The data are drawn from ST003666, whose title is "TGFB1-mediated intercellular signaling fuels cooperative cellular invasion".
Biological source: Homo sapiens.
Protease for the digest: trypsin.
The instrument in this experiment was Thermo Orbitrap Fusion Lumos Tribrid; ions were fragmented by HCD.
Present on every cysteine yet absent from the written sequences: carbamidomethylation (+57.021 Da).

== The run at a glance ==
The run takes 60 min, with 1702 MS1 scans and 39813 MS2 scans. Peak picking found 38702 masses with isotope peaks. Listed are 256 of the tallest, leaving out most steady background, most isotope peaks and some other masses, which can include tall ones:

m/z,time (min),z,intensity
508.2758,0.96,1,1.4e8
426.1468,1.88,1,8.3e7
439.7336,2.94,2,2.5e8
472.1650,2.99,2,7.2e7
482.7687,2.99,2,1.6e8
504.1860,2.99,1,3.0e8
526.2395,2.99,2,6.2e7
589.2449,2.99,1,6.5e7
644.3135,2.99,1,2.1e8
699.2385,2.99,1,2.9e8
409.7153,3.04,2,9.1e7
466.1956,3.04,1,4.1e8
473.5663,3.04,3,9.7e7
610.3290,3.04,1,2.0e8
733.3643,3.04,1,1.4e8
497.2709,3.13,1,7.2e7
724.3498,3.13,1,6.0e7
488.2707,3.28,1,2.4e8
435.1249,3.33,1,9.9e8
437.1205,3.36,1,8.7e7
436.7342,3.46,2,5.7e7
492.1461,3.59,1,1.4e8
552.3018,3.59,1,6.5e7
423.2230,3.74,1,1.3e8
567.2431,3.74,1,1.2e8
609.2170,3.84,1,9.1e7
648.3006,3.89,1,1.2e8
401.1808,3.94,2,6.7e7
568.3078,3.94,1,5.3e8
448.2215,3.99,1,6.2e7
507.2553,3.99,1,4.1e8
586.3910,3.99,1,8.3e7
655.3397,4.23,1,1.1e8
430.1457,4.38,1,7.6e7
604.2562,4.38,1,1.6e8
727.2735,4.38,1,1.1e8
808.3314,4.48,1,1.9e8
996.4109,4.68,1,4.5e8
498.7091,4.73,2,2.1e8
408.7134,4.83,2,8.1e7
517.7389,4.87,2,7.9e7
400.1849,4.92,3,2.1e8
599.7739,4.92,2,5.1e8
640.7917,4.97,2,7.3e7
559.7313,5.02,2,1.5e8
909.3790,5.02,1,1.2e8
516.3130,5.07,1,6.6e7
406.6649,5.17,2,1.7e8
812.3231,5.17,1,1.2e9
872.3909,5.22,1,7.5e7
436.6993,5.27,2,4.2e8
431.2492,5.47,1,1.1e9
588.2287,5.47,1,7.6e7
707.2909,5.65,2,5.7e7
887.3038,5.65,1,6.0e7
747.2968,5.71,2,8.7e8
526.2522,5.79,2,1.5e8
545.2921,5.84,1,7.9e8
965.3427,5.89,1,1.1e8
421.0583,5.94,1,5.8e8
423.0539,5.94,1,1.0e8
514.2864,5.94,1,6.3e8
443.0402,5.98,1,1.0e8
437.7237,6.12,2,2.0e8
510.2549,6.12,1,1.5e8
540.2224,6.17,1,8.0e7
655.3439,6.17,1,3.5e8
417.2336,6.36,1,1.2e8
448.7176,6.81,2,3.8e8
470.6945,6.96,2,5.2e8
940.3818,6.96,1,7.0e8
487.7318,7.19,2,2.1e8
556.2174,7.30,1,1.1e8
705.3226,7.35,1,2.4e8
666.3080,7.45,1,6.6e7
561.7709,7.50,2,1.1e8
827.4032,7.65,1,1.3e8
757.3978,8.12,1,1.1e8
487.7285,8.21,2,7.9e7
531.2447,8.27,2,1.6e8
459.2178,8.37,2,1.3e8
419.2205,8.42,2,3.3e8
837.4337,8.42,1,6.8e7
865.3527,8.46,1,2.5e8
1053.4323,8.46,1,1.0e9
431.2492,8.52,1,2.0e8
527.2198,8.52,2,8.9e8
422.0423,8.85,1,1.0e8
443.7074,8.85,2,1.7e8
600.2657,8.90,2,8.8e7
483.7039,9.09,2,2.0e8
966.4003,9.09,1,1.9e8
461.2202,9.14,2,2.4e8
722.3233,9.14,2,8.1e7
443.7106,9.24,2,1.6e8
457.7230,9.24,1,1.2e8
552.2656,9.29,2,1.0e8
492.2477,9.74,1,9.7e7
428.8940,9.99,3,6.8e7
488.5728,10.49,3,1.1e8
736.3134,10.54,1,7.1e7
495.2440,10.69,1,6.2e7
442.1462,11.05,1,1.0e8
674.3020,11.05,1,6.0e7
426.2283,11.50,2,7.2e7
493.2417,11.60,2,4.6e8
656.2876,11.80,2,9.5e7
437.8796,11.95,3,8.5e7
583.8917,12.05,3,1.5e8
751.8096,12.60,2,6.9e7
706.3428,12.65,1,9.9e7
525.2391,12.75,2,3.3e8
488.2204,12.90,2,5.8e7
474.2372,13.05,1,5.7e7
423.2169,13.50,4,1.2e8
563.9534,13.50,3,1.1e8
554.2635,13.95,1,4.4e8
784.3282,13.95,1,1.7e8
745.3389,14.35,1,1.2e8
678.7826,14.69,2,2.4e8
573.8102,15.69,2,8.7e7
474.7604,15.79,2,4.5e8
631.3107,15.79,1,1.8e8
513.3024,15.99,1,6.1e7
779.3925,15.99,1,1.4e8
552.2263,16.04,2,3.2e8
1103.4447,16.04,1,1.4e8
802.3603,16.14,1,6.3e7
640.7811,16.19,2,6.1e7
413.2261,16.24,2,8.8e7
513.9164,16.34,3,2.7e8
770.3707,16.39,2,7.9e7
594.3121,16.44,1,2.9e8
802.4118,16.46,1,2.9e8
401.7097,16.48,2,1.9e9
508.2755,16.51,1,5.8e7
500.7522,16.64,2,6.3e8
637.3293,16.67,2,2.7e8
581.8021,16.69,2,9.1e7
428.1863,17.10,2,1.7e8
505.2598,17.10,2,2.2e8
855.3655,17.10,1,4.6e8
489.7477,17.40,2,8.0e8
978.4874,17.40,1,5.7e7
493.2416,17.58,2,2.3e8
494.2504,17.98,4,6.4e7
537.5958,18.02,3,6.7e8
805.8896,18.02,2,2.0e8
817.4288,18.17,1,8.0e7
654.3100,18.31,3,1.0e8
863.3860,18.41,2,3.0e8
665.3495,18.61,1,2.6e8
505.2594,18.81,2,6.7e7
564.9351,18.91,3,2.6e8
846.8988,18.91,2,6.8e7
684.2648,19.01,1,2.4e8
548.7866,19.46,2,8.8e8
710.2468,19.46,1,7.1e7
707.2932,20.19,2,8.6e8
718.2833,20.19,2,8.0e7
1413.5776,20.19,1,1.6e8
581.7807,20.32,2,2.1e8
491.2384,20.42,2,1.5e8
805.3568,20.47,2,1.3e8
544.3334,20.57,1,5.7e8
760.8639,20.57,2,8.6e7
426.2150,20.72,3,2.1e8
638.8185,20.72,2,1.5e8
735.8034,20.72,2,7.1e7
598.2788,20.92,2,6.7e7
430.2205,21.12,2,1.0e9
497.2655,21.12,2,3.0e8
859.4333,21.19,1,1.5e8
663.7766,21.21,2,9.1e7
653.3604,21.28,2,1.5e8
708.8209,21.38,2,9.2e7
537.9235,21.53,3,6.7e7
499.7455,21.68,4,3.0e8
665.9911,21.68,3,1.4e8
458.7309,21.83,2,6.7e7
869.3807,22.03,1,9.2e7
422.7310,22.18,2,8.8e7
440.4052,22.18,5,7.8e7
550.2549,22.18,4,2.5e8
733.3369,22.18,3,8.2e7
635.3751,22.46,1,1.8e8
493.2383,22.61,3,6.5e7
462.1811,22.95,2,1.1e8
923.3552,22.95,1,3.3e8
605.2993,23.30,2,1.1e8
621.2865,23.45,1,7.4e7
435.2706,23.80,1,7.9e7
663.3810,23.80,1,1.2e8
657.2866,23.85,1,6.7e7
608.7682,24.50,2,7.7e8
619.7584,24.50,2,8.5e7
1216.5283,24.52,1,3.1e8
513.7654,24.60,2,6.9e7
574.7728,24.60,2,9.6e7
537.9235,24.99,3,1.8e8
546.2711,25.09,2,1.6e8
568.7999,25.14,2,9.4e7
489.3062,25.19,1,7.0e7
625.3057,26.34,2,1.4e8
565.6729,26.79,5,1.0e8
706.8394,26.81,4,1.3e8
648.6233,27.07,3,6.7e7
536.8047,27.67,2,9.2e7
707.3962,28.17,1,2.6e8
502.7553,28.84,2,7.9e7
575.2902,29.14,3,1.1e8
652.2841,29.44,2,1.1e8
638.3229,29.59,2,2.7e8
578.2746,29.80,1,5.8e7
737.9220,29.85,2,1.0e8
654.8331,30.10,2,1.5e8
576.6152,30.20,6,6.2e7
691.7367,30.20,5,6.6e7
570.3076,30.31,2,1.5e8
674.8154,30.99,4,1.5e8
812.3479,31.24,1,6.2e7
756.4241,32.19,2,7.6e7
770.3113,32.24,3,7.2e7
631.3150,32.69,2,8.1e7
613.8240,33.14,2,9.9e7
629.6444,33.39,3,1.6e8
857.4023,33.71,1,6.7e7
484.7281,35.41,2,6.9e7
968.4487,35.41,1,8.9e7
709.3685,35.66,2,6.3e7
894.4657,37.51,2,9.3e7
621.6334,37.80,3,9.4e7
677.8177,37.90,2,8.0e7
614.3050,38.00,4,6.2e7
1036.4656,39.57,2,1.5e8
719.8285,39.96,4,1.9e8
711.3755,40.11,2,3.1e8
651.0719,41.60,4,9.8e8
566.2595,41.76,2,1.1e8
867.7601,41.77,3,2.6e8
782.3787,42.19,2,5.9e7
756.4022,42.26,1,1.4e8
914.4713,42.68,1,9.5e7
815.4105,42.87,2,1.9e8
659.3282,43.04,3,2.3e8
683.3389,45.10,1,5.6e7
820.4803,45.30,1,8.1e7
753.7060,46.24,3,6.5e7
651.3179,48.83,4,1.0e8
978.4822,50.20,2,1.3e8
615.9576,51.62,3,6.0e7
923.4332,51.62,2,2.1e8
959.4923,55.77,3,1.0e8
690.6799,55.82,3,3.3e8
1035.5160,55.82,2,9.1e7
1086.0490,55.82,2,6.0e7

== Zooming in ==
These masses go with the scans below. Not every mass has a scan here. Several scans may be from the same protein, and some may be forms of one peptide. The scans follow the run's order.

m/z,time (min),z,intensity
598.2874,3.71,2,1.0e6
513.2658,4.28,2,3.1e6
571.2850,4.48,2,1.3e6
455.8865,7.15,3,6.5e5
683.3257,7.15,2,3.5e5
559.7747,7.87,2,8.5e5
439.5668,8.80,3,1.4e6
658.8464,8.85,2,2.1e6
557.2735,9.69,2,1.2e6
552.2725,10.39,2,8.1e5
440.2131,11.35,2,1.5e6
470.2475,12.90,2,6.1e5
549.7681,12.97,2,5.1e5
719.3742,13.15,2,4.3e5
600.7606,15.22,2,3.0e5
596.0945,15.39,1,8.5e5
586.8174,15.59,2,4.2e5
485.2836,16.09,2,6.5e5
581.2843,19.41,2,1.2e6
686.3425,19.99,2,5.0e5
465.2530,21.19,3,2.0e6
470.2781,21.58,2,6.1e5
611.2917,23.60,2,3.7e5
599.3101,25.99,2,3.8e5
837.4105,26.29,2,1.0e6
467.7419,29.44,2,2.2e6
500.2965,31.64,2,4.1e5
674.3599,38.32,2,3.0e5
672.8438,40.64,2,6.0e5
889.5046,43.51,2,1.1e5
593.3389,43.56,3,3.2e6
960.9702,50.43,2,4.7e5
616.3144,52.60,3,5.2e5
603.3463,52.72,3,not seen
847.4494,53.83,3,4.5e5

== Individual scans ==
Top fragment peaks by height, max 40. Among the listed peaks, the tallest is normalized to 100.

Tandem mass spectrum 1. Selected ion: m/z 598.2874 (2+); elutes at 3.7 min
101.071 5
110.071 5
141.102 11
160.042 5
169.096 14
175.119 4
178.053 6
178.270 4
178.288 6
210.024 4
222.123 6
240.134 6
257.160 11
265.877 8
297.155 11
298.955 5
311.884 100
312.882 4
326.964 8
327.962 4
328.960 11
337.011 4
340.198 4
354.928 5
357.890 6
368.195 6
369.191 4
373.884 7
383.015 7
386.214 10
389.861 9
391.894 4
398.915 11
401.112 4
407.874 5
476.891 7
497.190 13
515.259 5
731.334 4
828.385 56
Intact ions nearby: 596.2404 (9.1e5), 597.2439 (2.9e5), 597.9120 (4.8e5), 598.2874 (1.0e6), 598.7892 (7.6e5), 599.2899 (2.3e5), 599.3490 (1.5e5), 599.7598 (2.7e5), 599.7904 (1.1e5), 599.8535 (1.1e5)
Fragment annotation: Imm-Q 101.071 | a_2 141.102 | b_2 169.096 | y_1 175.119 | b_3-H2O 222.123 | b_3 240.134 | internal PAQ 297.155 | a_4 340.198 | b_4 368.195 | y_4-NH3 369.191 | y_4 386.214 | y_5 515.259 | y_7 731.334 | y_8 828.385
Assignment: APAQPSEEGPGR (almost certain)
From: Eukaryotic translation initiation factor 4B (EIF4B, P23588)

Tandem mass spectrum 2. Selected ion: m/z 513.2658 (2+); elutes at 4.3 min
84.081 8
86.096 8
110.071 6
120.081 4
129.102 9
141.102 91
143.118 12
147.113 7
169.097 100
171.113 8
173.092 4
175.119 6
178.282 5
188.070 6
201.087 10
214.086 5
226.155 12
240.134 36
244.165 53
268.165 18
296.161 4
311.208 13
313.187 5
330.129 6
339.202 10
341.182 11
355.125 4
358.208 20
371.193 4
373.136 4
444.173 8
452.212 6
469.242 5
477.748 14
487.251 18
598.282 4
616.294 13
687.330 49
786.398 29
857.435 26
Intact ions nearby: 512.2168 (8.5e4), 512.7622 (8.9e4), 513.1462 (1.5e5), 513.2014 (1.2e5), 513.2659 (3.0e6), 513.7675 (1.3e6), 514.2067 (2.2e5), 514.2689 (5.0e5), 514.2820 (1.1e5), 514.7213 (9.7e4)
Fragment annotation: Imm-K-NH3 84.081 | y_1-H2O 129.102 | a_2 141.102 | internal AV-CO 143.118 | y_1 147.113 | b_2 169.097 | internal AV 171.113 | internal AE-CO 173.092 | internal AE 201.087 | y_2-H2O 226.155 | b_3 240.134 | y_2 244.165 | internal PAV 268.165 | a_4 311.208 | internal AEE 330.129 | b_4 339.202 | y_3-NH3 341.182 | internal EEN-H2O 355.125 | y_3 358.208 | internal AVAE 371.193 | internal EEN 373.136 | internal AEEN 444.173 | y_4-H2O 469.242 | y_9^2 477.748 | y_4 487.251 | y_5-H2O 598.282 | y_5 616.294 | y_6 687.330 | y_7 786.398 | y_8 857.435
Assignment: APAVAEENPK (almost certain)
From: Insulin-like growth factor-binding protein 6 (IGFBP6, P24592)

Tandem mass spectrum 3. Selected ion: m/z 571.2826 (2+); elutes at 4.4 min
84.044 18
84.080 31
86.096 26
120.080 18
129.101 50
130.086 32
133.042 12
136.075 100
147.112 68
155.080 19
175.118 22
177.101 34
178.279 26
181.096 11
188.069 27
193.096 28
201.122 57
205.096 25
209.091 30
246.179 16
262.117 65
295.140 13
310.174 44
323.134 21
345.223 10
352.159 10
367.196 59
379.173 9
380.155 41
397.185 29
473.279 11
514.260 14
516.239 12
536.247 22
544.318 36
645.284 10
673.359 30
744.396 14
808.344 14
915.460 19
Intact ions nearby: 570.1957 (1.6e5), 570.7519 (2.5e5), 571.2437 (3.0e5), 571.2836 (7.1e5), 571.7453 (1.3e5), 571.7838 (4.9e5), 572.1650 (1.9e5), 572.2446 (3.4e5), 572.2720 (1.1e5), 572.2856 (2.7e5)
Fragment annotation: Imm-E-H2O 84.044 | y_1 175.118 | b_2-H2O 209.091 | b_4-H2O 323.134 | y_3 345.223 | b_5-H2O 380.155 | y_4 473.279 | y_5 544.318 | y_6 673.359 | y_7 744.396 | y_10 915.460
Assignment: EPGGGAEAQAVR (almost certain)
From: Filamin-C (FLNC, Q14315)

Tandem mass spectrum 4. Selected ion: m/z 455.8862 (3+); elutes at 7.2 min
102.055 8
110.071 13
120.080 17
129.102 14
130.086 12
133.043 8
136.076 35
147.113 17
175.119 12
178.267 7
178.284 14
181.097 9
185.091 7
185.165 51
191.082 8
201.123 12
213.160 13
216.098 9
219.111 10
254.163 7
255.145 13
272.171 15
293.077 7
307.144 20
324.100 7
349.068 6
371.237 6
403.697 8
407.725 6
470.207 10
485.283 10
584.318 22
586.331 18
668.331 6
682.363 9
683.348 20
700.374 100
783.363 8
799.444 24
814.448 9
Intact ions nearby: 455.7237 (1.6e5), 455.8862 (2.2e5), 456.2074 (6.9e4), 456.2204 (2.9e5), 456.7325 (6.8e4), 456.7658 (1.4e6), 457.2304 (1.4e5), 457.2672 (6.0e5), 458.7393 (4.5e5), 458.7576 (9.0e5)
Fragment annotation: Imm-E 102.055 | y_1-H2O 129.102 | y_1-NH3 130.086 | Imm-C(cam) 133.043 | Imm-Y 136.076 | y_1 147.113 | b_2 185.091 | y_2 307.144 | y_3 470.207 | b_6 668.331 | b_7 783.363
Assignment: SPRPTEDLYCK (almost certain)
From: Laminin subunit alpha-5 (LAMA5, O15230)

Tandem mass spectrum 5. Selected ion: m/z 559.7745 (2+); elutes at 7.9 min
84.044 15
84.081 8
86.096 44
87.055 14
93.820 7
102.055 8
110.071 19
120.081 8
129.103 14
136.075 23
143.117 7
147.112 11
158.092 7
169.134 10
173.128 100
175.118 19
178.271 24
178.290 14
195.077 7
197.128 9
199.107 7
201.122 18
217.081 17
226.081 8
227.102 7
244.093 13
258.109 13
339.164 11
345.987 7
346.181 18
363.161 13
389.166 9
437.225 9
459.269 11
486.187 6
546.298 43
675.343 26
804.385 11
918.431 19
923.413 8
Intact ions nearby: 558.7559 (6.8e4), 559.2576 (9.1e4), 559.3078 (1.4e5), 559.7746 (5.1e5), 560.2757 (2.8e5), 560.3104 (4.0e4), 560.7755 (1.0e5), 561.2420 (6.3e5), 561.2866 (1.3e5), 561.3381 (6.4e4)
Fragment annotation: Imm-E-H2O 84.044 | Imm-L/I 86.096 | Imm-N 87.055 | Imm-E 102.055 | y_1-NH3 158.092 | a_2 173.128 | y_1 175.118 | b_2 201.122 | internal ES 217.081 | internal NE-H2O 226.081 | internal NE 244.093 | y_3 346.181 | y_4 459.269 | y_5 546.298 | y_6 675.343 | y_7 804.385 | y_8 918.431
Assignment: SLNEESLGNR (almost certain)
From: Eukaryotic translation initiation factor 4B (EIF4B, P23588)

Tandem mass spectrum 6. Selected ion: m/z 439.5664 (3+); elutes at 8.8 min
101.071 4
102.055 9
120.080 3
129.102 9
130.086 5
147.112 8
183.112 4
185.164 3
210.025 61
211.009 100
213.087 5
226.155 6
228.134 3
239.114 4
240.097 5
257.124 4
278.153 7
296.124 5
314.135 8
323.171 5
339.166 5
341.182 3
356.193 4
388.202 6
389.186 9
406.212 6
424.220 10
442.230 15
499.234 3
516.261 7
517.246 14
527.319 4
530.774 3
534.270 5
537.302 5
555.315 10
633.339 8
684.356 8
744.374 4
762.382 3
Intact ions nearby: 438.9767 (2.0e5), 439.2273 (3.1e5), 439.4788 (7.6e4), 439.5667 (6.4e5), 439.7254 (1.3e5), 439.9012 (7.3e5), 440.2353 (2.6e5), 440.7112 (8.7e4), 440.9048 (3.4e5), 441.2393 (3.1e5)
Fragment annotation: Imm-Q 101.071 | Imm-E 102.055 | y_1-H2O 129.102 | y_1-NH3 130.086 | y_1 147.112 | b_2 226.155 | y_2 278.153 | internal PDT-H2O 296.124 | internal PDT 314.135 | b_3-H2O 323.171 | b_3 341.182 | internal VQQ 356.193 | y_3-H2O 388.202 | y_3-NH3 389.186 | y_3 406.212 | b_4-H2O 424.220 | b_4 442.230 | y_4-H2O 516.261 | y_4-NH3 517.246 | a_5 527.319 | y_4 534.270 | b_5-H2O 537.302 | b_5 555.315 | y_5 633.339 | b_6 684.356 | y_6-H2O 744.374 | y_6 762.382
Assignment: KPDTIEVQQMK (almost certain)
From: Ezrin (EZR, P15311) (or a close relative)

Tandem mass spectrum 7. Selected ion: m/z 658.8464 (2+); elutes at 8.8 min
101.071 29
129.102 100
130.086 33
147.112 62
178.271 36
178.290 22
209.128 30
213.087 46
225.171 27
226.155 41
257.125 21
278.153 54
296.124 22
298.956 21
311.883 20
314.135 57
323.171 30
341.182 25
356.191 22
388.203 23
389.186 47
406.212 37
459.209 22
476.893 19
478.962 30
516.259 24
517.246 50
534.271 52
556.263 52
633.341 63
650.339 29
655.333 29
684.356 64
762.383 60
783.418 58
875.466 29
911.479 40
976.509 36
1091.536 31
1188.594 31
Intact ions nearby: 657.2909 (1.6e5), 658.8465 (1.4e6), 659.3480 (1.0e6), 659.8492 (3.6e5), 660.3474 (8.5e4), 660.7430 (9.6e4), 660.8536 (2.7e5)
Same neutral mass as scan 6, at another charge and at about the same time. Recurring here: that scan's b_3, b_6, y_1, y_2, y_3, y_4, y_5 and y_6.
Fragment annotation: Imm-Q 101.071 | y_1-H2O 129.102 | y_1-NH3 130.086 | y_1 147.112 | b_2-NH3 209.128 | internal PD 213.087 | b_2 226.155 | internal QQ 257.125 | y_2 278.153 | internal PDT-H2O 296.124 | internal PDT 314.135 | b_3-H2O 323.171 | b_3 341.182 | internal VQQ 356.191 | y_3-H2O 388.203 | y_3-NH3 389.186 | y_3 406.212 | internal DTIE 459.209 | y_4-H2O 516.259 | y_4-NH3 517.246 | y_4 534.271 | internal PDTIE 556.263 | y_5 633.341 | parent-NH3^2 650.339 | internal PDTIEV 655.333 | b_6 684.356 | y_6 762.383 | b_7 783.418 | y_7 875.466 | b_8 911.479 | y_8 976.509 | y_9 1091.536 | y_10 1188.594
Assignment: KPDTIEVQQMK (almost certain)
From: Ezrin (EZR, P15311) (or a close relative)

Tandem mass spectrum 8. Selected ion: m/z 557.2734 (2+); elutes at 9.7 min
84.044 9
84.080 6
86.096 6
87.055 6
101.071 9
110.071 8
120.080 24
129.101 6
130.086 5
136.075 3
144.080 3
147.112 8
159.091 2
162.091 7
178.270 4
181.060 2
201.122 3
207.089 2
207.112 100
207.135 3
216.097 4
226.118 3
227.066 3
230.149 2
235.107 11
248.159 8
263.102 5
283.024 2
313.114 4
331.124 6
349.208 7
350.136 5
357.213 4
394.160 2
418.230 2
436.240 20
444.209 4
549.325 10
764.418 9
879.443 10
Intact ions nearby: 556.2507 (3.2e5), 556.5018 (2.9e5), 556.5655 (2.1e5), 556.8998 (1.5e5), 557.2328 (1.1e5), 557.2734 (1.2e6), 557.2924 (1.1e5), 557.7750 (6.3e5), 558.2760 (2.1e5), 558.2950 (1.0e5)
Fragment annotation: Imm-Q-NH3 84.044 | Imm-K-NH3 84.080 | Imm-L/I 86.096 | Imm-Q 101.071 | Imm-F 120.080 | y_1-H2O 129.101 | y_1-NH3 130.086 | y_1 147.112 | internal IS 201.122 | a_2 207.112 | internal SQ 216.097 | y_2-H2O 230.149 | b_2 235.107 | y_2 248.159 | internal FD 263.102 | internal DSQ-H2O 313.114 | internal DSQ 331.124 | y_3 349.208 | b_3 350.136 | y_4-H2O 418.230 | y_4 436.240 | internal DSQI 444.209 | y_5 549.325 | y_7 764.418 | y_8 879.443
Assignment: SFDSQISTTK (almost certain)
From: Laminin subunit alpha-5 (LAMA5, O15230)

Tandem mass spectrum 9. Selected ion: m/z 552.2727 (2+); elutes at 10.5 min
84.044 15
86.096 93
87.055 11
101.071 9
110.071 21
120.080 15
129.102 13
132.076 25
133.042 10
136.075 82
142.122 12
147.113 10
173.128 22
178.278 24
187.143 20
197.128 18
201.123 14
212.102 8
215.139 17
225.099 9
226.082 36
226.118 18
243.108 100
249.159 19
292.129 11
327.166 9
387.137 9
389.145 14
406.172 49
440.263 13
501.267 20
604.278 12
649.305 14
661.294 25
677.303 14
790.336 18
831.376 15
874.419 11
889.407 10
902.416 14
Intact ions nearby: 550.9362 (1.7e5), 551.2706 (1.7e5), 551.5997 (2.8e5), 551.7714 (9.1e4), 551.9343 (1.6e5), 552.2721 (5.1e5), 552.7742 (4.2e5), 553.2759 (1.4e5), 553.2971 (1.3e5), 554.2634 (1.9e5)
Fragment annotation: Imm-E-H2O 84.044 | Imm-L/I 86.096 | y_1-H2O 129.102 | Imm-C(cam) 133.042 | y_1 147.113 | a_2 187.143 | b_2-H2O 197.128 | y_2-NH3 201.123 | b_2 215.139 | y_5 604.278 | y_6 661.294 | y_7 790.336 | y_8 889.407
Assignment: LTVEGPCEAK (almost certain)
From: Filamin-C (FLNC, Q14315) (or a close relative)

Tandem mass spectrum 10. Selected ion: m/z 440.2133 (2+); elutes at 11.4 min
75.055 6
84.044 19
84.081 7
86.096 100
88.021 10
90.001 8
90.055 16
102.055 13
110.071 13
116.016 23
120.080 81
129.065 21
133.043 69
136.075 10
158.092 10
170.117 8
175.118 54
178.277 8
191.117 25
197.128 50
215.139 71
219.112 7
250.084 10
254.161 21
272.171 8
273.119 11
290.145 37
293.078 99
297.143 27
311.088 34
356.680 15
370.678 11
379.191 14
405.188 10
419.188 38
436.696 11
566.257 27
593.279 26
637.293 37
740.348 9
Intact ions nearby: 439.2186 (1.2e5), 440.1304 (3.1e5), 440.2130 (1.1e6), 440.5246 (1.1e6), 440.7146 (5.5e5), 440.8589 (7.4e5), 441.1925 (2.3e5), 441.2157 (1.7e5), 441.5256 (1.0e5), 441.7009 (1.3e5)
Fragment annotation: Imm-E-H2O 84.044 | Imm-L/I 86.096 | a_1 102.055 | Imm-F 120.080 | y_1-NH3 158.092 | y_1 175.118 | internal AF-CO 191.117 | a_2 215.139 | internal AF 219.112 | y_2-NH3 273.119 | y_2 290.145 | y_3 419.188 | y_4 566.257 | y_5 637.293
Assignment: EIAFEDR (almost certain)
From: Filamin-C (FLNC, Q14315)

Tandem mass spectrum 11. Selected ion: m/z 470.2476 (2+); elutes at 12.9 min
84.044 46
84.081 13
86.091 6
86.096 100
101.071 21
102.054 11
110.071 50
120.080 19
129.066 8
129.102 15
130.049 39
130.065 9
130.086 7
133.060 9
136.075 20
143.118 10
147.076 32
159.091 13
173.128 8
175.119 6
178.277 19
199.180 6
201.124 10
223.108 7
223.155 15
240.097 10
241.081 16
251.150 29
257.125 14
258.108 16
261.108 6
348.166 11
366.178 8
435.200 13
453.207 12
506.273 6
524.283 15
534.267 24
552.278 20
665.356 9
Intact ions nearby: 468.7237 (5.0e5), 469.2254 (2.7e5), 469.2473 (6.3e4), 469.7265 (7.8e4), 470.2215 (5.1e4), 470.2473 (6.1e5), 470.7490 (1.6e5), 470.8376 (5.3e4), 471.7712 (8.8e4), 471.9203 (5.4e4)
Fragment annotation: Imm-Q-NH3 84.044 | Imm-L/I 86.096 | Imm-Q 101.071 | Imm-H 110.071 | y_1-H2O 129.066 | y_1-NH3 130.049 | y_1 147.076 | a_2 223.155 | b_2 251.150 | y_2-H2O 257.125 | y_2-NH3 258.108 | b_3-H2O 348.166 | b_3 366.178 | b_4-H2O 435.200 | b_4 453.207 | a_5 524.283 | b_5-H2O 534.267 | b_5 552.278 | b_6 665.356
Assignment: HLDSVLQQ (almost certain)
From: Insulin-like growth factor-binding protein 6 (IGFBP6, P24592)

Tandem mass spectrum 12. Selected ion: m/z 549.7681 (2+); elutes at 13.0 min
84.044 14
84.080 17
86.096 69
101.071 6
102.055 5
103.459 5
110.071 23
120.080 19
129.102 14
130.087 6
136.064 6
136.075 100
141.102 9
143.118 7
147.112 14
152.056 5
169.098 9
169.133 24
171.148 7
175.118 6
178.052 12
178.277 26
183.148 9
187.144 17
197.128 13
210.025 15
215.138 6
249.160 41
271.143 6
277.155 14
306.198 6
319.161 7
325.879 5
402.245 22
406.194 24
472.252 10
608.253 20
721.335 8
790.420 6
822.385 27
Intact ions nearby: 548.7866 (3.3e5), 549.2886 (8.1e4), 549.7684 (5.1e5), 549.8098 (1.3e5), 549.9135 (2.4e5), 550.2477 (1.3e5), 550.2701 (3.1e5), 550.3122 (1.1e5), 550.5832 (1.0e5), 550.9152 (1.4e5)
Fragment annotation: Imm-K-NH3 84.080 | Imm-L/I 86.096 | y_1-H2O 129.102 | y_1-NH3 130.087 | Imm-Y 136.075 | y_1 147.112 | internal LT-CO 187.144 | internal LT-H2O 197.128 | internal LT 215.138 | a_2 249.160 | b_2 277.155 | y_3 319.161 | y_4 406.194 | y_6 608.253 | y_7 721.335 | y_8 822.385
Assignment: YLTLSDSGDK (almost certain)
From: Soluble calcium-activated nucleotidase 1 (CANT1, Q8WVQ1)

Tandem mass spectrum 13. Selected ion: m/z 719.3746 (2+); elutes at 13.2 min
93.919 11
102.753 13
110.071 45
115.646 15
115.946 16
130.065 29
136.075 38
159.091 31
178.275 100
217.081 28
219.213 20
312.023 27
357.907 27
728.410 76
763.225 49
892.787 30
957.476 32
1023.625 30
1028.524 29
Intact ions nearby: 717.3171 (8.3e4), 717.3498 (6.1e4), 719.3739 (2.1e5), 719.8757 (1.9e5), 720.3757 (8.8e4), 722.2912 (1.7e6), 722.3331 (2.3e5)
Fragment annotation: y_6 728.410 | y_9 957.476 | y_10 1028.524
Assignment: VGGPVAGGDPNQTIR (about even)
From: Laminin subunit alpha-5 (LAMA5, O15230), if the peptide is right

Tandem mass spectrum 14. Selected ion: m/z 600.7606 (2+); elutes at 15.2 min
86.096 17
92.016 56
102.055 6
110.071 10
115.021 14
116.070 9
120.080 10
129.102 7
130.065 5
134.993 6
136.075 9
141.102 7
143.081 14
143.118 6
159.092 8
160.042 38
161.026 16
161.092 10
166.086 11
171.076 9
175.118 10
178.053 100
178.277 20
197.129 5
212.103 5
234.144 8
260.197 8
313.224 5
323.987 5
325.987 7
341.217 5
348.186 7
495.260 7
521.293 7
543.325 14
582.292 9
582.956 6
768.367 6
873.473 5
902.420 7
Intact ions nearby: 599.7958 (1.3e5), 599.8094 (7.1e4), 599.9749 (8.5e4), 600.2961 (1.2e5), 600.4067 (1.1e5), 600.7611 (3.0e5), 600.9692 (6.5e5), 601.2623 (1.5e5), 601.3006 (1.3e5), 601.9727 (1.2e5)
Fragment annotation: Imm-E 102.055 | Imm-F 120.080 | y_1-H2O 129.102 | Imm-W 159.092 | a_2 161.092 | b_2-H2O 171.076 | y_2 234.144 | y_3 348.186 | y_4 495.260 | y_5 582.292 | y_6 768.367
Assignment: STEDWSFNSK (highly likely)
From: Beta-mannosidase (MANBA, O00462)

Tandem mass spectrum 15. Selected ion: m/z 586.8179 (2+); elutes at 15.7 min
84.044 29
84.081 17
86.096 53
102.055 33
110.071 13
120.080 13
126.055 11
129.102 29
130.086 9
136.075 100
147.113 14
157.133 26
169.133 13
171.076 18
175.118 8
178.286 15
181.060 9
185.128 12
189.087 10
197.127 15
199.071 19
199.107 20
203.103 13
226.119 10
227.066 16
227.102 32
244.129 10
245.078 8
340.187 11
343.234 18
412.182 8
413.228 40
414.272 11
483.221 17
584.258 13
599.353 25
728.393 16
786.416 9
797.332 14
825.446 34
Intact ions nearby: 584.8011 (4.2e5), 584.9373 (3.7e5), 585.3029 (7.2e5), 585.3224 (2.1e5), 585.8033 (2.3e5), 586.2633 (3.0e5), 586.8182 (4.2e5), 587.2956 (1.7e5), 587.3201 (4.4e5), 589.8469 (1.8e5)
Fragment annotation: Imm-E-H2O 84.044 | Imm-K-NH3 84.081 | Imm-L/I 86.096 | Imm-E 102.055 | y_1-H2O 129.102 | y_1-NH3 130.086 | Imm-Y 136.075 | y_1 147.113 | a_2 157.133 | internal PV-CO 169.133 | b_2 185.128 | internal PV 197.127 | internal PE-CO 199.107 | internal PE 227.102 | y_3 343.234 | internal PEGQ 412.182 | y_8^2 413.228 | y_4 414.272 | internal PEGQA 483.221 | y_6 599.353 | y_7 728.393 | y_8 825.446
Assignment: ALYPEGQAPVK (almost certain)
From: Transgelin-2 (TAGLN2, P37802)

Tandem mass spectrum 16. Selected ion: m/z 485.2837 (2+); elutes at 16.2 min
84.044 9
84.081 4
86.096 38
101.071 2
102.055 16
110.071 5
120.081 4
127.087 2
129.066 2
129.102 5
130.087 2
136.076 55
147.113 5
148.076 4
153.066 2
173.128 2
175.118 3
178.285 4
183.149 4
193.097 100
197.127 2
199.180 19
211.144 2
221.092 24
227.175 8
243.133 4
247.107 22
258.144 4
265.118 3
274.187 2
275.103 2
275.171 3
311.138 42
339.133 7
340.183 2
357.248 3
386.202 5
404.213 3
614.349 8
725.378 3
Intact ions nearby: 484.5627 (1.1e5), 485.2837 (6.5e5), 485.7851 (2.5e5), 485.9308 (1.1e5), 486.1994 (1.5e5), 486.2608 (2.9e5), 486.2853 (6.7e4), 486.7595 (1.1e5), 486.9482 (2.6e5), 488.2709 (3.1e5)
Fragment annotation: Imm-E-H2O 84.044 | Imm-K-NH3 84.081 | Imm-L/I 86.096 | Imm-Q 101.071 | Imm-E 102.055 | y_1-H2O 129.102 | y_1-NH3 130.087 | y_1 147.113 | a_2 199.180 | b_2 227.175 | y_2-NH3 258.144 | y_2 275.171 | y_3-H2O 386.202 | y_3 404.213 | y_5 614.349 | y_6-H2O 725.378
Assignment: LLEPIEQK (highly likely)
From: Rab GDP dissociation inhibitor beta (GDI2, P50395)

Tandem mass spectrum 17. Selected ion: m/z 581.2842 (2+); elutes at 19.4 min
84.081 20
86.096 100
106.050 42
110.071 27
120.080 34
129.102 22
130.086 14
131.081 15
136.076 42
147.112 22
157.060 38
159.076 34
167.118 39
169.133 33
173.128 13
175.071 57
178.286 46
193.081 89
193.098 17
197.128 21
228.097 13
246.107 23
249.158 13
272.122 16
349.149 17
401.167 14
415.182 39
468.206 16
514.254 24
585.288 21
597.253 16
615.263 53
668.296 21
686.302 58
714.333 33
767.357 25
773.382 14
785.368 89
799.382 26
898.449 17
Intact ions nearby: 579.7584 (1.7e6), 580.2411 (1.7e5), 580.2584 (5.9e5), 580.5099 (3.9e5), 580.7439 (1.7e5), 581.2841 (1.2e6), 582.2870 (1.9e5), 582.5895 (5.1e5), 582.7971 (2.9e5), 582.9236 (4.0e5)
Fragment annotation: Imm-L/I 86.096 | y_1 106.050 | internal AS-CO 131.081 | internal AS 159.076 | a_2 169.133 | y_2-H2O 175.071 | y_2 193.081 | b_2 197.128 | y_3-H2O 246.107 | internal AEA 272.122 | internal EAEA 401.167 | internal PSTE 415.182 | b_5 514.254 | b_6 585.288 | internal PSTEAE 615.263 | b_7 714.333 | b_8-H2O 767.357 | b_8 785.368 | b_9 898.449
Assignment: VPSTEAEALASS (almost certain)
From: Rab GDP dissociation inhibitor beta (GDI2, P50395)

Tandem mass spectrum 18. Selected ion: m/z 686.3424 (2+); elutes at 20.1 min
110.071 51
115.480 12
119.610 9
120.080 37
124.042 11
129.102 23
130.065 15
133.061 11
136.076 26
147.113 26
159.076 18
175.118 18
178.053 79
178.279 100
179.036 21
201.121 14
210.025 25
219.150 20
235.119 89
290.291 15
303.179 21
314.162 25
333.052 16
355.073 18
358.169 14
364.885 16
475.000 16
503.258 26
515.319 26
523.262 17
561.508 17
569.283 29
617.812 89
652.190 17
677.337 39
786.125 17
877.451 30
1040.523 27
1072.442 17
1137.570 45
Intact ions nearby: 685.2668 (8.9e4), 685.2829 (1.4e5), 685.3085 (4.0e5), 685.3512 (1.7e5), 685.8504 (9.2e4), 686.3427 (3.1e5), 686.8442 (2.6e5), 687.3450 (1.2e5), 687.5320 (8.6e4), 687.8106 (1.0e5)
Fragment annotation: Imm-H 110.071 | Imm-F 120.080 | Imm-Y 136.076 | y_1 175.118 | b_2 235.119 | y_3 303.179 | b_3-H2O 314.162 | y_5 503.258 | y_10^2 569.283 | y_11^2 617.812 | parent-H2O^2 677.337 | y_8 877.451 | y_9 1040.523 | y_10 1137.570
Assignment: HPPYFNLAEGAR (almost certain)
From: Laminin subunit alpha-5 (LAMA5, O15230)

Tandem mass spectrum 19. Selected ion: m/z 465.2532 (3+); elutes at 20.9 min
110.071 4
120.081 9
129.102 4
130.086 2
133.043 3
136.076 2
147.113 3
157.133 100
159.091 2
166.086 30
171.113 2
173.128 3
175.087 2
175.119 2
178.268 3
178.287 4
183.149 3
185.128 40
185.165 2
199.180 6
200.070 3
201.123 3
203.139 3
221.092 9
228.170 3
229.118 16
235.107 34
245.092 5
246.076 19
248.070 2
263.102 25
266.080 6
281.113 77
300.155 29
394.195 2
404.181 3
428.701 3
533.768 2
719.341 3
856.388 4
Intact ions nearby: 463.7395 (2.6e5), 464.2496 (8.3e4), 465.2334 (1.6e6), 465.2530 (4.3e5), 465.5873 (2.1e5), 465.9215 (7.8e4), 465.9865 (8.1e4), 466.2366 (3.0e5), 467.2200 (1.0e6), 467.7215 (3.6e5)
Fragment annotation: Imm-H 110.071 | y_1-H2O 129.102 | y_1-NH3 130.086 | y_1 147.113 | Imm-W 159.091 | a_2 199.180 | y_6^2 428.701 | y_8^2 533.768 | y_5 719.341 | y_6 856.388
Assignment: IITPIHEQWEK (more likely than not)
From: Proteasome inhibitor PI31 subunit (PSMF1, Q92530), if the peptide is right

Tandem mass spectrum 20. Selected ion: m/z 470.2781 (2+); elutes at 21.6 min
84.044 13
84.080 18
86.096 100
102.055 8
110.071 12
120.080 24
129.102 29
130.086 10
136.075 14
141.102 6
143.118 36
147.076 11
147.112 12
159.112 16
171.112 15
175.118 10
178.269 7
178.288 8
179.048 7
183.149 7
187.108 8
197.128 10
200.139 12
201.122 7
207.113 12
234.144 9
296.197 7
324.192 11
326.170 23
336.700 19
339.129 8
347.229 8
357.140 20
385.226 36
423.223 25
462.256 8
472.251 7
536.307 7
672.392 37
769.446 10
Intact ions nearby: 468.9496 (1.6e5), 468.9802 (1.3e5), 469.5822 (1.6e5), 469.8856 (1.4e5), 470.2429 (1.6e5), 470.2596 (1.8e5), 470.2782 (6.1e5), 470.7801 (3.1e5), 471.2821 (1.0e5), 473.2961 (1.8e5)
Fragment annotation: Imm-K-NH3 84.080 | Imm-L/I 86.096 | y_1-H2O 129.102 | y_1-NH3 130.086 | a_2 143.118 | y_1 147.112 | b_2 171.112 | internal LS 201.122 | y_2 234.144 | internal PLD 326.170 | y_6^2 336.700 | y_3 347.229 | y_7^2 385.226 | internal PPLD 423.223 | y_4 462.256 | internal PPLDL 536.307 | y_6 672.392 | y_7 769.446
Assignment: VAPPLDLSK (almost certain)
From: Filamin-C (FLNC, Q14315)

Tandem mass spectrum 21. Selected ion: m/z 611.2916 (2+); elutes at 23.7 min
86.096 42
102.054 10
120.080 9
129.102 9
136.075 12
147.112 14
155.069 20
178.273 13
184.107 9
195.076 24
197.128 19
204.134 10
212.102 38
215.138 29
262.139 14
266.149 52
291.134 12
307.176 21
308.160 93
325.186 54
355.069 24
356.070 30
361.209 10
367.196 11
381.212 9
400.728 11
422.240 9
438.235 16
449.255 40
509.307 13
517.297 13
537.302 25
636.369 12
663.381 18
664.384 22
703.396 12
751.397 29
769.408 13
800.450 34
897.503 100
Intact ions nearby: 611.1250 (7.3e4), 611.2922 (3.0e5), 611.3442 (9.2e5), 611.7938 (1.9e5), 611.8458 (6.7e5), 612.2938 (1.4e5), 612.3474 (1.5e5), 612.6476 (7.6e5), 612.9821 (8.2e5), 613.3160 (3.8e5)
Fragment annotation: Imm-L/I 86.096 | a_1 102.054 | y_1-H2O 129.102 | Imm-Y 136.075 | y_1 147.112 | y_2 204.134 | a_2 215.138 | y_3 367.196 | y_4 438.235
Assignment: EIEPEWAYGK (more likely than not)
From: Peptidyl-prolyl cis-trans isomerase FKBP3 (FKBP3, Q00688), if the peptide is right

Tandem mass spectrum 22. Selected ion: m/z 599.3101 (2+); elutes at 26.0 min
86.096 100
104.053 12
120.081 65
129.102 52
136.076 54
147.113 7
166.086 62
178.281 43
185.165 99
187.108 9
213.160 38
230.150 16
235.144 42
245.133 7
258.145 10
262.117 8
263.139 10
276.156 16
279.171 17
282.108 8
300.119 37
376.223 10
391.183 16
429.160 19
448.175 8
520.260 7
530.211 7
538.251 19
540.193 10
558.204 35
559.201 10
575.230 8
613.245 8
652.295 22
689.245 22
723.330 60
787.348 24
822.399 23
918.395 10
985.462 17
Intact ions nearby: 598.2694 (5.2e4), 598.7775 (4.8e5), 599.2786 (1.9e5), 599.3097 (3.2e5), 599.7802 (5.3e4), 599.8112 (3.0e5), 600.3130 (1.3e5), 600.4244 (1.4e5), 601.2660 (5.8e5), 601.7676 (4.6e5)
Fragment annotation: Imm-L/I 86.096 | Imm-F 120.081 | y_1-H2O 129.102 | Imm-Y 136.076 | y_1 147.113 | a_2 185.165 | b_2 213.160 | internal VY-CO 235.144 | y_2-H2O 258.145 | internal NF 262.117 | internal VY 263.139 | y_2 276.156 | b_3 376.223 | y_3 391.183 | y_4 538.251 | y_5 652.295 | y_6 723.330 | y_7 822.399 | y_8 985.462
Assignment: LVYVANFDEK (almost certain)
From: Rab GDP dissociation inhibitor beta (GDI2, P50395)

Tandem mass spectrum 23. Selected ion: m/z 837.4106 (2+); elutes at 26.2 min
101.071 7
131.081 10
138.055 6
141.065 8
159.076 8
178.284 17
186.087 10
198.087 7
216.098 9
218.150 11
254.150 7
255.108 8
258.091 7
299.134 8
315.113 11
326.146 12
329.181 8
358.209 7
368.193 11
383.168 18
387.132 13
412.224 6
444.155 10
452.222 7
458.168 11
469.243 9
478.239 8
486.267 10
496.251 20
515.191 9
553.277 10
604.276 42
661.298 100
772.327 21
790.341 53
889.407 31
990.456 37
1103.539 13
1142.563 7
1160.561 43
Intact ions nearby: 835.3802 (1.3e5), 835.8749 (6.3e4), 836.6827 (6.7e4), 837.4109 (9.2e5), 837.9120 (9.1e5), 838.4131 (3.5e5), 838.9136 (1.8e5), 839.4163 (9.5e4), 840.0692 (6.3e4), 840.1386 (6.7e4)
Against scan 9, this peptide measures about 570.28 Da heavier. The peaks in common include scan 9's y_5, y_6, y_7 and y_8.
Fragment annotation: a_2 101.071 | internal GT-CO 131.081 | internal GT-H2O 141.065 | internal GT 159.076 | b_3 186.087 | internal GTG-H2O 198.087 | internal GTG 216.098 | y_2 218.150 | internal PC 258.091 | internal GPC 315.113 | b_5-H2O 326.146 | y_3-H2O 329.181 | b_6-H2O 383.168 | internal PCE 387.132 | internal EGPC 444.155 | internal PCEA 458.168 | b_7-H2O 496.251 | b_8-H2O 553.277 | y_5 604.276 | y_6 661.298 | y_7-H2O 772.327 | y_7 790.341 | y_8 889.407 | y_9 990.456 | y_10 1103.539 | y_11 1160.561
Assignment: GAGTGGLGLTVEGPCEAK (almost certain)
From: Filamin-C (FLNC, Q14315) (or a close relative)

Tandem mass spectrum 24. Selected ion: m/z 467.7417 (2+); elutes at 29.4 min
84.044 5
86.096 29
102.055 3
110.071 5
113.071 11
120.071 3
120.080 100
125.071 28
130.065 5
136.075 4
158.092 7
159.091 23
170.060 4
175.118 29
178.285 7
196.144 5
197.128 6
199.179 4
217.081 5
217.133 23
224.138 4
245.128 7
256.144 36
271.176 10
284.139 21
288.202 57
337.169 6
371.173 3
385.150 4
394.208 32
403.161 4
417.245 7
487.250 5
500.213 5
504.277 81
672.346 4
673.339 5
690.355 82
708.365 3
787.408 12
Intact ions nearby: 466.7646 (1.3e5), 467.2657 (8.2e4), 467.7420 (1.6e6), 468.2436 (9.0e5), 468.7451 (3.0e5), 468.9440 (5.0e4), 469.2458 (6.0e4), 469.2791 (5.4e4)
Fragment annotation: Imm-E-H2O 84.044 | Imm-L/I 86.096 | Imm-E 102.055 | Imm-F 120.080 | y_1-NH3 158.092 | Imm-W 159.091 | y_1 175.118 | internal SE 217.081 | a_2 217.133 | b_2 245.128 | internal PW-CO 256.144 | y_2-NH3 271.176 | internal PW 284.139 | y_2 288.202 | y_5-NH3^2 337.169 | internal PWS 371.173 | internal WSE-H2O 385.150 | y_6^2 394.208 | internal WSE 403.161 | y_3 417.245 | y_4-NH3 487.250 | internal PWSE 500.213 | y_4 504.277 | y_5-H2O 672.346 | y_5 690.355 | y_6 787.408
Assignment: FPWSEIR (almost certain)
From: Ezrin (EZR, P15311) (or a close relative)

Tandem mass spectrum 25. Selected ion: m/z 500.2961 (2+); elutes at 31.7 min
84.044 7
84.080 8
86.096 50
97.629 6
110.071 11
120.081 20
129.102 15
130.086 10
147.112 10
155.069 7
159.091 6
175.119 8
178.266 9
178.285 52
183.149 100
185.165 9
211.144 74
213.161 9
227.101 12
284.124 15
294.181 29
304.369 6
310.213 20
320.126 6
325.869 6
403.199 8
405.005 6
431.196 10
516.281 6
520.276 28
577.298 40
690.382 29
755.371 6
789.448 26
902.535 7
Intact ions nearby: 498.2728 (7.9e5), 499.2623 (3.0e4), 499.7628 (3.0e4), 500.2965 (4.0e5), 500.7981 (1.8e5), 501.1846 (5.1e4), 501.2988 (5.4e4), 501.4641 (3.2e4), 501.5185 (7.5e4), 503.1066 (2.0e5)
Fragment annotation: Imm-E-H2O 84.044 | Imm-K-NH3 84.080 | Imm-L/I 86.096 | Imm-F 120.081 | y_1-H2O 129.102 | y_1-NH3 130.086 | y_1 147.112 | a_2 183.149 | internal LV-CO 185.165 | b_2 211.144 | internal LV 213.161 | internal PE 227.101 | internal GPE 284.124 | y_2 294.181 | b_3 310.213 | y_4 520.276 | y_5 577.298 | y_6 690.382 | y_7 789.448 | y_8 902.535
Assignment: PLVLGPEFK (almost certain)
From: N-acetylgalactosaminyltransferase 7 (GALNT7, Q86SF2)

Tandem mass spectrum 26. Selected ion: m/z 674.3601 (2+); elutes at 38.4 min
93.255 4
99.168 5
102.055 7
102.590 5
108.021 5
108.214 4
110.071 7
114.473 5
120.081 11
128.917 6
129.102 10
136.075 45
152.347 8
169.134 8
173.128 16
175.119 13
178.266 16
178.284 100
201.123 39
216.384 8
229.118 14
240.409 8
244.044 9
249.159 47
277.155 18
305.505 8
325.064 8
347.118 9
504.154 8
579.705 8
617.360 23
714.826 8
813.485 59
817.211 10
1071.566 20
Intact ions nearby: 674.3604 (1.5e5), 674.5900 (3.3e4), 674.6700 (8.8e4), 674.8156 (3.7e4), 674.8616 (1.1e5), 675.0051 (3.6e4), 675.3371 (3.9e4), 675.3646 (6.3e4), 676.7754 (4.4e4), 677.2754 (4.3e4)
Fragment annotation: Imm-E 102.055 | Imm-Y 136.075 | y_1 175.119 | a_2 249.159 | b_2 277.155 | y_5 617.360 | y_7 813.485 | y_9 1071.566
Assignment: LYEEPVSELLR (more likely than not)
From: Beta-mannosidase (MANBA, O00462), if the peptide is right

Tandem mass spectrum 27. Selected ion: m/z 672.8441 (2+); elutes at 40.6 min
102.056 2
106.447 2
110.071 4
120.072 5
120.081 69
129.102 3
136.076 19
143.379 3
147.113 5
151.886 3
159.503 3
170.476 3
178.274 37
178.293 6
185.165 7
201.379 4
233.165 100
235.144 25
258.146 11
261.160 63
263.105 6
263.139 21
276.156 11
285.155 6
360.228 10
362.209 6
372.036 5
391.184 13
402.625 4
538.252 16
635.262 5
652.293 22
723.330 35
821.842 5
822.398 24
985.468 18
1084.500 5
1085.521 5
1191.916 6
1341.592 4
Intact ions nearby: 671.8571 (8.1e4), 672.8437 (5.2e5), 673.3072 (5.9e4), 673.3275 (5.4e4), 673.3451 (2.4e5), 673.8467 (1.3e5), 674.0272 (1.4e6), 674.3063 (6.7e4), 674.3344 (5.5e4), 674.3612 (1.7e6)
Relative to scan 22, this peptide measures about 147.07 Da heavier. Recurring here: that scan's y_1, y_2, y_3, y_4, y_5, y_6, y_7 and y_8. Moved by the same mass: that scan's b_2 to 360.228 (b_3 here).
Fragment annotation: Imm-E 102.056 | Imm-F 120.081 | y_1-H2O 129.102 | Imm-Y 136.076 | y_1 147.113 | a_2 233.165 | internal VY-CO 235.144 | y_2-H2O 258.146 | b_2 261.160 | internal FD 263.105 | internal VY 263.139 | y_2 276.156 | internal VAN 285.155 | b_3 360.228 | internal VYV 362.209 | y_3 391.184 | y_4 538.252 | y_5-NH3 635.262 | y_5 652.293 | y_6 723.330 | y_7 822.398 | y_8 985.468
Assignment: FLVYVANFDEK (almost certain)
From: Rab GDP dissociation inhibitor beta (GDI2, P50395)

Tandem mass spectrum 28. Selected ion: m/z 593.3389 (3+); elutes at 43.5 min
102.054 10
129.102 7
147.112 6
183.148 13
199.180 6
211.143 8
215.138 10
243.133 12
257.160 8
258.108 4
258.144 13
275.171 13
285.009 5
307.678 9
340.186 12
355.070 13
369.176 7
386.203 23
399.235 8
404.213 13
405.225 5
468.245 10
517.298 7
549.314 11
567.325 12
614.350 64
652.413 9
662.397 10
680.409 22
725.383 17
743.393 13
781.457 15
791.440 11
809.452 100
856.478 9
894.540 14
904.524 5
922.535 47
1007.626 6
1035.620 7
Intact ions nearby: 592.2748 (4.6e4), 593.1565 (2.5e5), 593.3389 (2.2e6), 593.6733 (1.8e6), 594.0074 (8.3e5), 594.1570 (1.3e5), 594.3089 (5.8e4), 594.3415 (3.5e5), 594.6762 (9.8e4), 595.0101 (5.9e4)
Compared with scan 16, the neutral mass is about 808.44 Da heavier. Shared peaks include scan 16's y_1, y_2, y_3 and y_5. Shifted by that mass: that scan's b_2 to 1035.620 (b_9 here).
Fragment annotation: a_1 102.054 | y_1-H2O 129.102 | y_1 147.112 | internal PI-CO 183.148 | internal PI 211.143 | a_2 215.138 | b_2 243.133 | y_2-H2O 257.160 | internal EQ 258.108 | y_2-NH3 258.144 | y_2 275.171 | y_5^2 307.678 | internal LEP 340.186 | y_3-H2O 386.203 | b_3 399.235 | y_3 404.213 | b_7^2 405.225 | internal PIEQ 468.245 | y_4 517.298 | b_5-H2O 549.314 | b_5 567.325 | y_5 614.350 | a_6 652.413 | b_6-H2O 662.397 | b_6 680.409 | y_6-H2O 725.383 | y_6 743.393 | a_7 781.457 | b_7-H2O 791.440 | b_7 809.452 | y_7 856.478 | a_8 894.540 | b_8-H2O 904.524 | b_8 922.535 | a_9 1007.626 | b_9 1035.620
Assignment: EIRPALELLEPIEQK (almost certain)
From: Rab GDP dissociation inhibitor beta (GDI2, P50395)

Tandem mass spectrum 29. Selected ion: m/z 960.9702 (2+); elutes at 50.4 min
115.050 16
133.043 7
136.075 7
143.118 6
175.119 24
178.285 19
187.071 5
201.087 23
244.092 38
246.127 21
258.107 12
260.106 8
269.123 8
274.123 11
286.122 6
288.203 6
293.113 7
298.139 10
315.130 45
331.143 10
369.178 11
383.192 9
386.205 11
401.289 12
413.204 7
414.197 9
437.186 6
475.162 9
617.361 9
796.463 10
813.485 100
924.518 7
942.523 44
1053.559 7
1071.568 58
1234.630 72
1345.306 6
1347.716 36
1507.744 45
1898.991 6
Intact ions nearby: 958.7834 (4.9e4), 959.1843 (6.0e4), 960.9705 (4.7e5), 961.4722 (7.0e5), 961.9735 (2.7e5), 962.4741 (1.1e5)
Fragment annotation: b_2 115.050 | Imm-C(cam) 133.043 | Imm-Y 136.075 | y_1 175.119 | internal GE 187.071 | internal EA 201.087 | b_3 244.092 | internal CL-CO 246.127 | internal GEA 258.107 | internal VC 260.106 | internal CL 274.123 | y_2 288.203 | internal YE 293.113 | b_4 315.130 | internal AVC 331.143 | a_5 386.205 | y_3 401.289 | internal EPVS 413.204 | b_5 414.197 | internal CLY 437.186 | y_5 617.361 | y_7-NH3 796.463 | y_7 813.485 | y_8-H2O 924.518 | y_8 942.523 | y_9-H2O 1053.559 | y_9 1071.568 | y_10 1234.630 | y_11 1347.716 | y_12 1507.744
Assignment: GGEAVCLYEEPVSELLR (almost certain)
From: Beta-mannosidase (MANBA, O00462)

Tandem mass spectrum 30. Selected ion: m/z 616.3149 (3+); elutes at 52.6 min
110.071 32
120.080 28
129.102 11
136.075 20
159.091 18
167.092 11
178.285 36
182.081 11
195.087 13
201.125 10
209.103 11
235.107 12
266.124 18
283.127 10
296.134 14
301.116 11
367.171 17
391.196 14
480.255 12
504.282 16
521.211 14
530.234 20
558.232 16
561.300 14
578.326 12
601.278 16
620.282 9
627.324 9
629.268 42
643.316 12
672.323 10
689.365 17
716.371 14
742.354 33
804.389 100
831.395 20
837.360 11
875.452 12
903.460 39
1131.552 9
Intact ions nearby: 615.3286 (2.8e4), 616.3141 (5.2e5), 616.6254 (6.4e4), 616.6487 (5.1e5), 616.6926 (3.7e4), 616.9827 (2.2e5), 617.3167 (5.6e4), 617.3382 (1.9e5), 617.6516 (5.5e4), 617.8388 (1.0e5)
Fragment annotation: Imm-H 110.071 | Imm-F 120.080 | internal GH-CO 167.092 | internal GH 195.087 | internal HA 209.103 | internal GHA 266.124 | internal TGH 296.134 | internal GQD 301.116 | internal TGHA 367.171 | b_3 391.196 | b_4 504.282 | b_5 561.300 | y_13^2 672.323 | b_6 689.365 | y_7 716.371 | b_7 804.389 | y_8 831.395 | b_8 903.460 | b_10 1131.552
Assignment: KFDLGQDVIDFTGHALA (almost certain)
From: Rab GDP dissociation inhibitor beta (GDI2, P50395) (or a close relative)

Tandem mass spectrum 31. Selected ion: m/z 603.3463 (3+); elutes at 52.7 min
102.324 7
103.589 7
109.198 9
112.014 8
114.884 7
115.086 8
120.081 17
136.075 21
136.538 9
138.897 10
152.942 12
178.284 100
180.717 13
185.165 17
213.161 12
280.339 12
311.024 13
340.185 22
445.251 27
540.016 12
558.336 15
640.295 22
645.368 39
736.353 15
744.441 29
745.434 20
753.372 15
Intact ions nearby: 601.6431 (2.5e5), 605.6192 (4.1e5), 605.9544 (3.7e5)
Fragment annotation: a_2 185.165 | b_2 213.161 | internal PLE 340.185 | y_4 445.251 | y_5 558.336 | internal PLENGE 640.295 | y_6 645.368 | y_7 744.441
Assignment: IVPLENGEIVVSLVNGR (highly likely)
From: Laminin subunit alpha-5 (LAMA5, O15230)

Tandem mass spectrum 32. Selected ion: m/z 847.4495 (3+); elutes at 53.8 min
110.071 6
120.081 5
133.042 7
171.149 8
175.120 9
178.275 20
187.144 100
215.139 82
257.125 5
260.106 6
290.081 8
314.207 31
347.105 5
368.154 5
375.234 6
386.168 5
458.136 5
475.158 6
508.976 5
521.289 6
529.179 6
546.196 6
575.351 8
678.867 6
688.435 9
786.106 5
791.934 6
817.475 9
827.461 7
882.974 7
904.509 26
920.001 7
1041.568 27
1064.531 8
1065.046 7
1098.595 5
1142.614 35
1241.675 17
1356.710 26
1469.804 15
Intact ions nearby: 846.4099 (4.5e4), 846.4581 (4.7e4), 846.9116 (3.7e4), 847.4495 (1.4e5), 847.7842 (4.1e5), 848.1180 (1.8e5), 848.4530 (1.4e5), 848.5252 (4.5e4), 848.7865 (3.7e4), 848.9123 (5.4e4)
Fragment annotation: Imm-H 110.071 | Imm-C(cam) 133.042 | y_1 175.120 | a_2 187.144 | b_2 215.139 | internal GQA 257.125 | internal VC 260.106 | internal CE 290.081 | b_3 314.207 | y_3 375.234 | internal EGQA 386.168 | internal CEGQ 475.158 | y_9^2 521.289 | y_5 575.351 | y_6 688.435 | y_7 817.475 | y_15^2 827.461 | y_16-NH3^2 882.974 | y_8 904.509 | y_17^2 920.001 | y_9 1041.568 | y_19^2 1064.531 | y_10 1142.614 | y_11 1241.675 | y_12 1356.710 | y_13 1469.804
Assignment: TLVVCEGQALLDVTHSELTVTVR (almost certain)
From: Laminin subunit alpha-5 (LAMA5, O15230)

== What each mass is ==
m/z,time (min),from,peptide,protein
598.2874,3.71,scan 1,APAQPSEEGPGR,EIF4B
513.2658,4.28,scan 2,APAVAEENPK,IGFBP6
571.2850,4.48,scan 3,EPGGGAEAQAVR,FLNC
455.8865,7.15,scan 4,SPRPTEDLYCK,LAMA5
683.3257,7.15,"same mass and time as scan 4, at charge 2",SPRPTEDLYCK,LAMA5
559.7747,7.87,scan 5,SLNEESLGNR,EIF4B
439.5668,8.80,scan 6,KPDTIEVQQMK,EZR (or a close relative)
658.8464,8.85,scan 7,KPDTIEVQQMK,EZR (or a close relative)
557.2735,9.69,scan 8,SFDSQISTTK,LAMA5
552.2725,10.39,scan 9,LTVEGPCEAK,FLNC (or a close relative)
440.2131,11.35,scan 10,EIAFEDR,FLNC
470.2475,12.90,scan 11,HLDSVLQQ,IGFBP6
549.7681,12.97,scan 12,YLTLSDSGDK,CANT1
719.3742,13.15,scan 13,VGGPVAGGDPNQTIR (uncertain),"LAMA5, if the peptide is right"
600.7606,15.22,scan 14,STEDWSFNSK,MANBA
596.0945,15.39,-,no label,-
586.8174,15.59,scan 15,ALYPEGQAPVK,TAGLN2
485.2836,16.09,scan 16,LLEPIEQK,GDI2
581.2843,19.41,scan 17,VPSTEAEALASS,GDI2
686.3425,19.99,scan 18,HPPYFNLAEGAR,LAMA5
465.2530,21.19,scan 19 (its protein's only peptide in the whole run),IITPIHEQWEK (uncertain),"PSMF1, if the peptide is right (rests on one peptide)"
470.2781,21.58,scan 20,VAPPLDLSK,FLNC
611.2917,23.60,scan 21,EIEPEWAYGK (uncertain),"FKBP3, if the peptide is right"
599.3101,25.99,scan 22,LVYVANFDEK,GDI2
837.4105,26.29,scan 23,GAGTGGLGLTVEGPCEAK,FLNC (or a close relative)
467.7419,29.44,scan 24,FPWSEIR,EZR (or a close relative)
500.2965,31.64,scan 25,PLVLGPEFK,GALNT7
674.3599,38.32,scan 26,LYEEPVSELLR (uncertain),"MANBA, if the peptide is right"
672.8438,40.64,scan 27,FLVYVANFDEK,GDI2
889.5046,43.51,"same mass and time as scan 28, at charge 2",EIRPALELLEPIEQK,GDI2
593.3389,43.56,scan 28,EIRPALELLEPIEQK,GDI2
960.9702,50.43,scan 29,GGEAVCLYEEPVSELLR,MANBA
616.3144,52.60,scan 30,KFDLGQDVIDFTGHALA,GDI2 (or a close relative)
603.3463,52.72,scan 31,IVPLENGEIVVSLVNGR,LAMA5
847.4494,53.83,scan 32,TLVVCEGQALLDVTHSELTVTVR,LAMA5

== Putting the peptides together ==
- Scans 1 and 5: 2 peptides of Eukaryotic translation initiation factor 4B (EIF4B, P23588). These scans cover residues 155-164 and 513-524 of its 611 residues.
- Scans 2 and 11: 2 peptides of Insulin-like growth factor-binding protein 6 (IGFBP6, P24592). These scans cover residues 109-118 and 166-173 of its 240 residues.
- Scans 3, 9, 10, 20 and 23: 5 peptides of Filamin-C (FLNC, Q14315). These scans cover residues 960-968, 1016-1027, 1089-1106 and 2358-2364 of its 2725 residues. 2 of the peptides could also come from a close relative.
- Scans 4, 8, 18, 31 and 32: 5 peptides of Laminin subunit alpha-5 (LAMA5, O15230). These scans cover residues 46-57, 73-83, 222-238, 1342-1364 and 2955-2964 of its 3695 residues. Scan 13 may belong here too.
- Scans 6, 7 and 24: 2 peptides of Ezrin (EZR, P15311). These scans cover residues 240-246 and 296-306 of its 586 residues. Each could also come from a close relative.
- Scans 14 and 29: 2 peptides of Beta-mannosidase (MANBA, O00462). These scans cover residues 571-580 and 743-759 of its 879 residues. Scan 26 may belong here too.
- Scans 16, 17, 22, 27, 28 and 30: 6 peptides of Rab GDP dissociation inhibitor beta (GDI2, P50395). These scans cover residues 119-130, 143-153, 174-190 and 365-379 of its 445 residues. 1 of the peptides could also come from a close relative.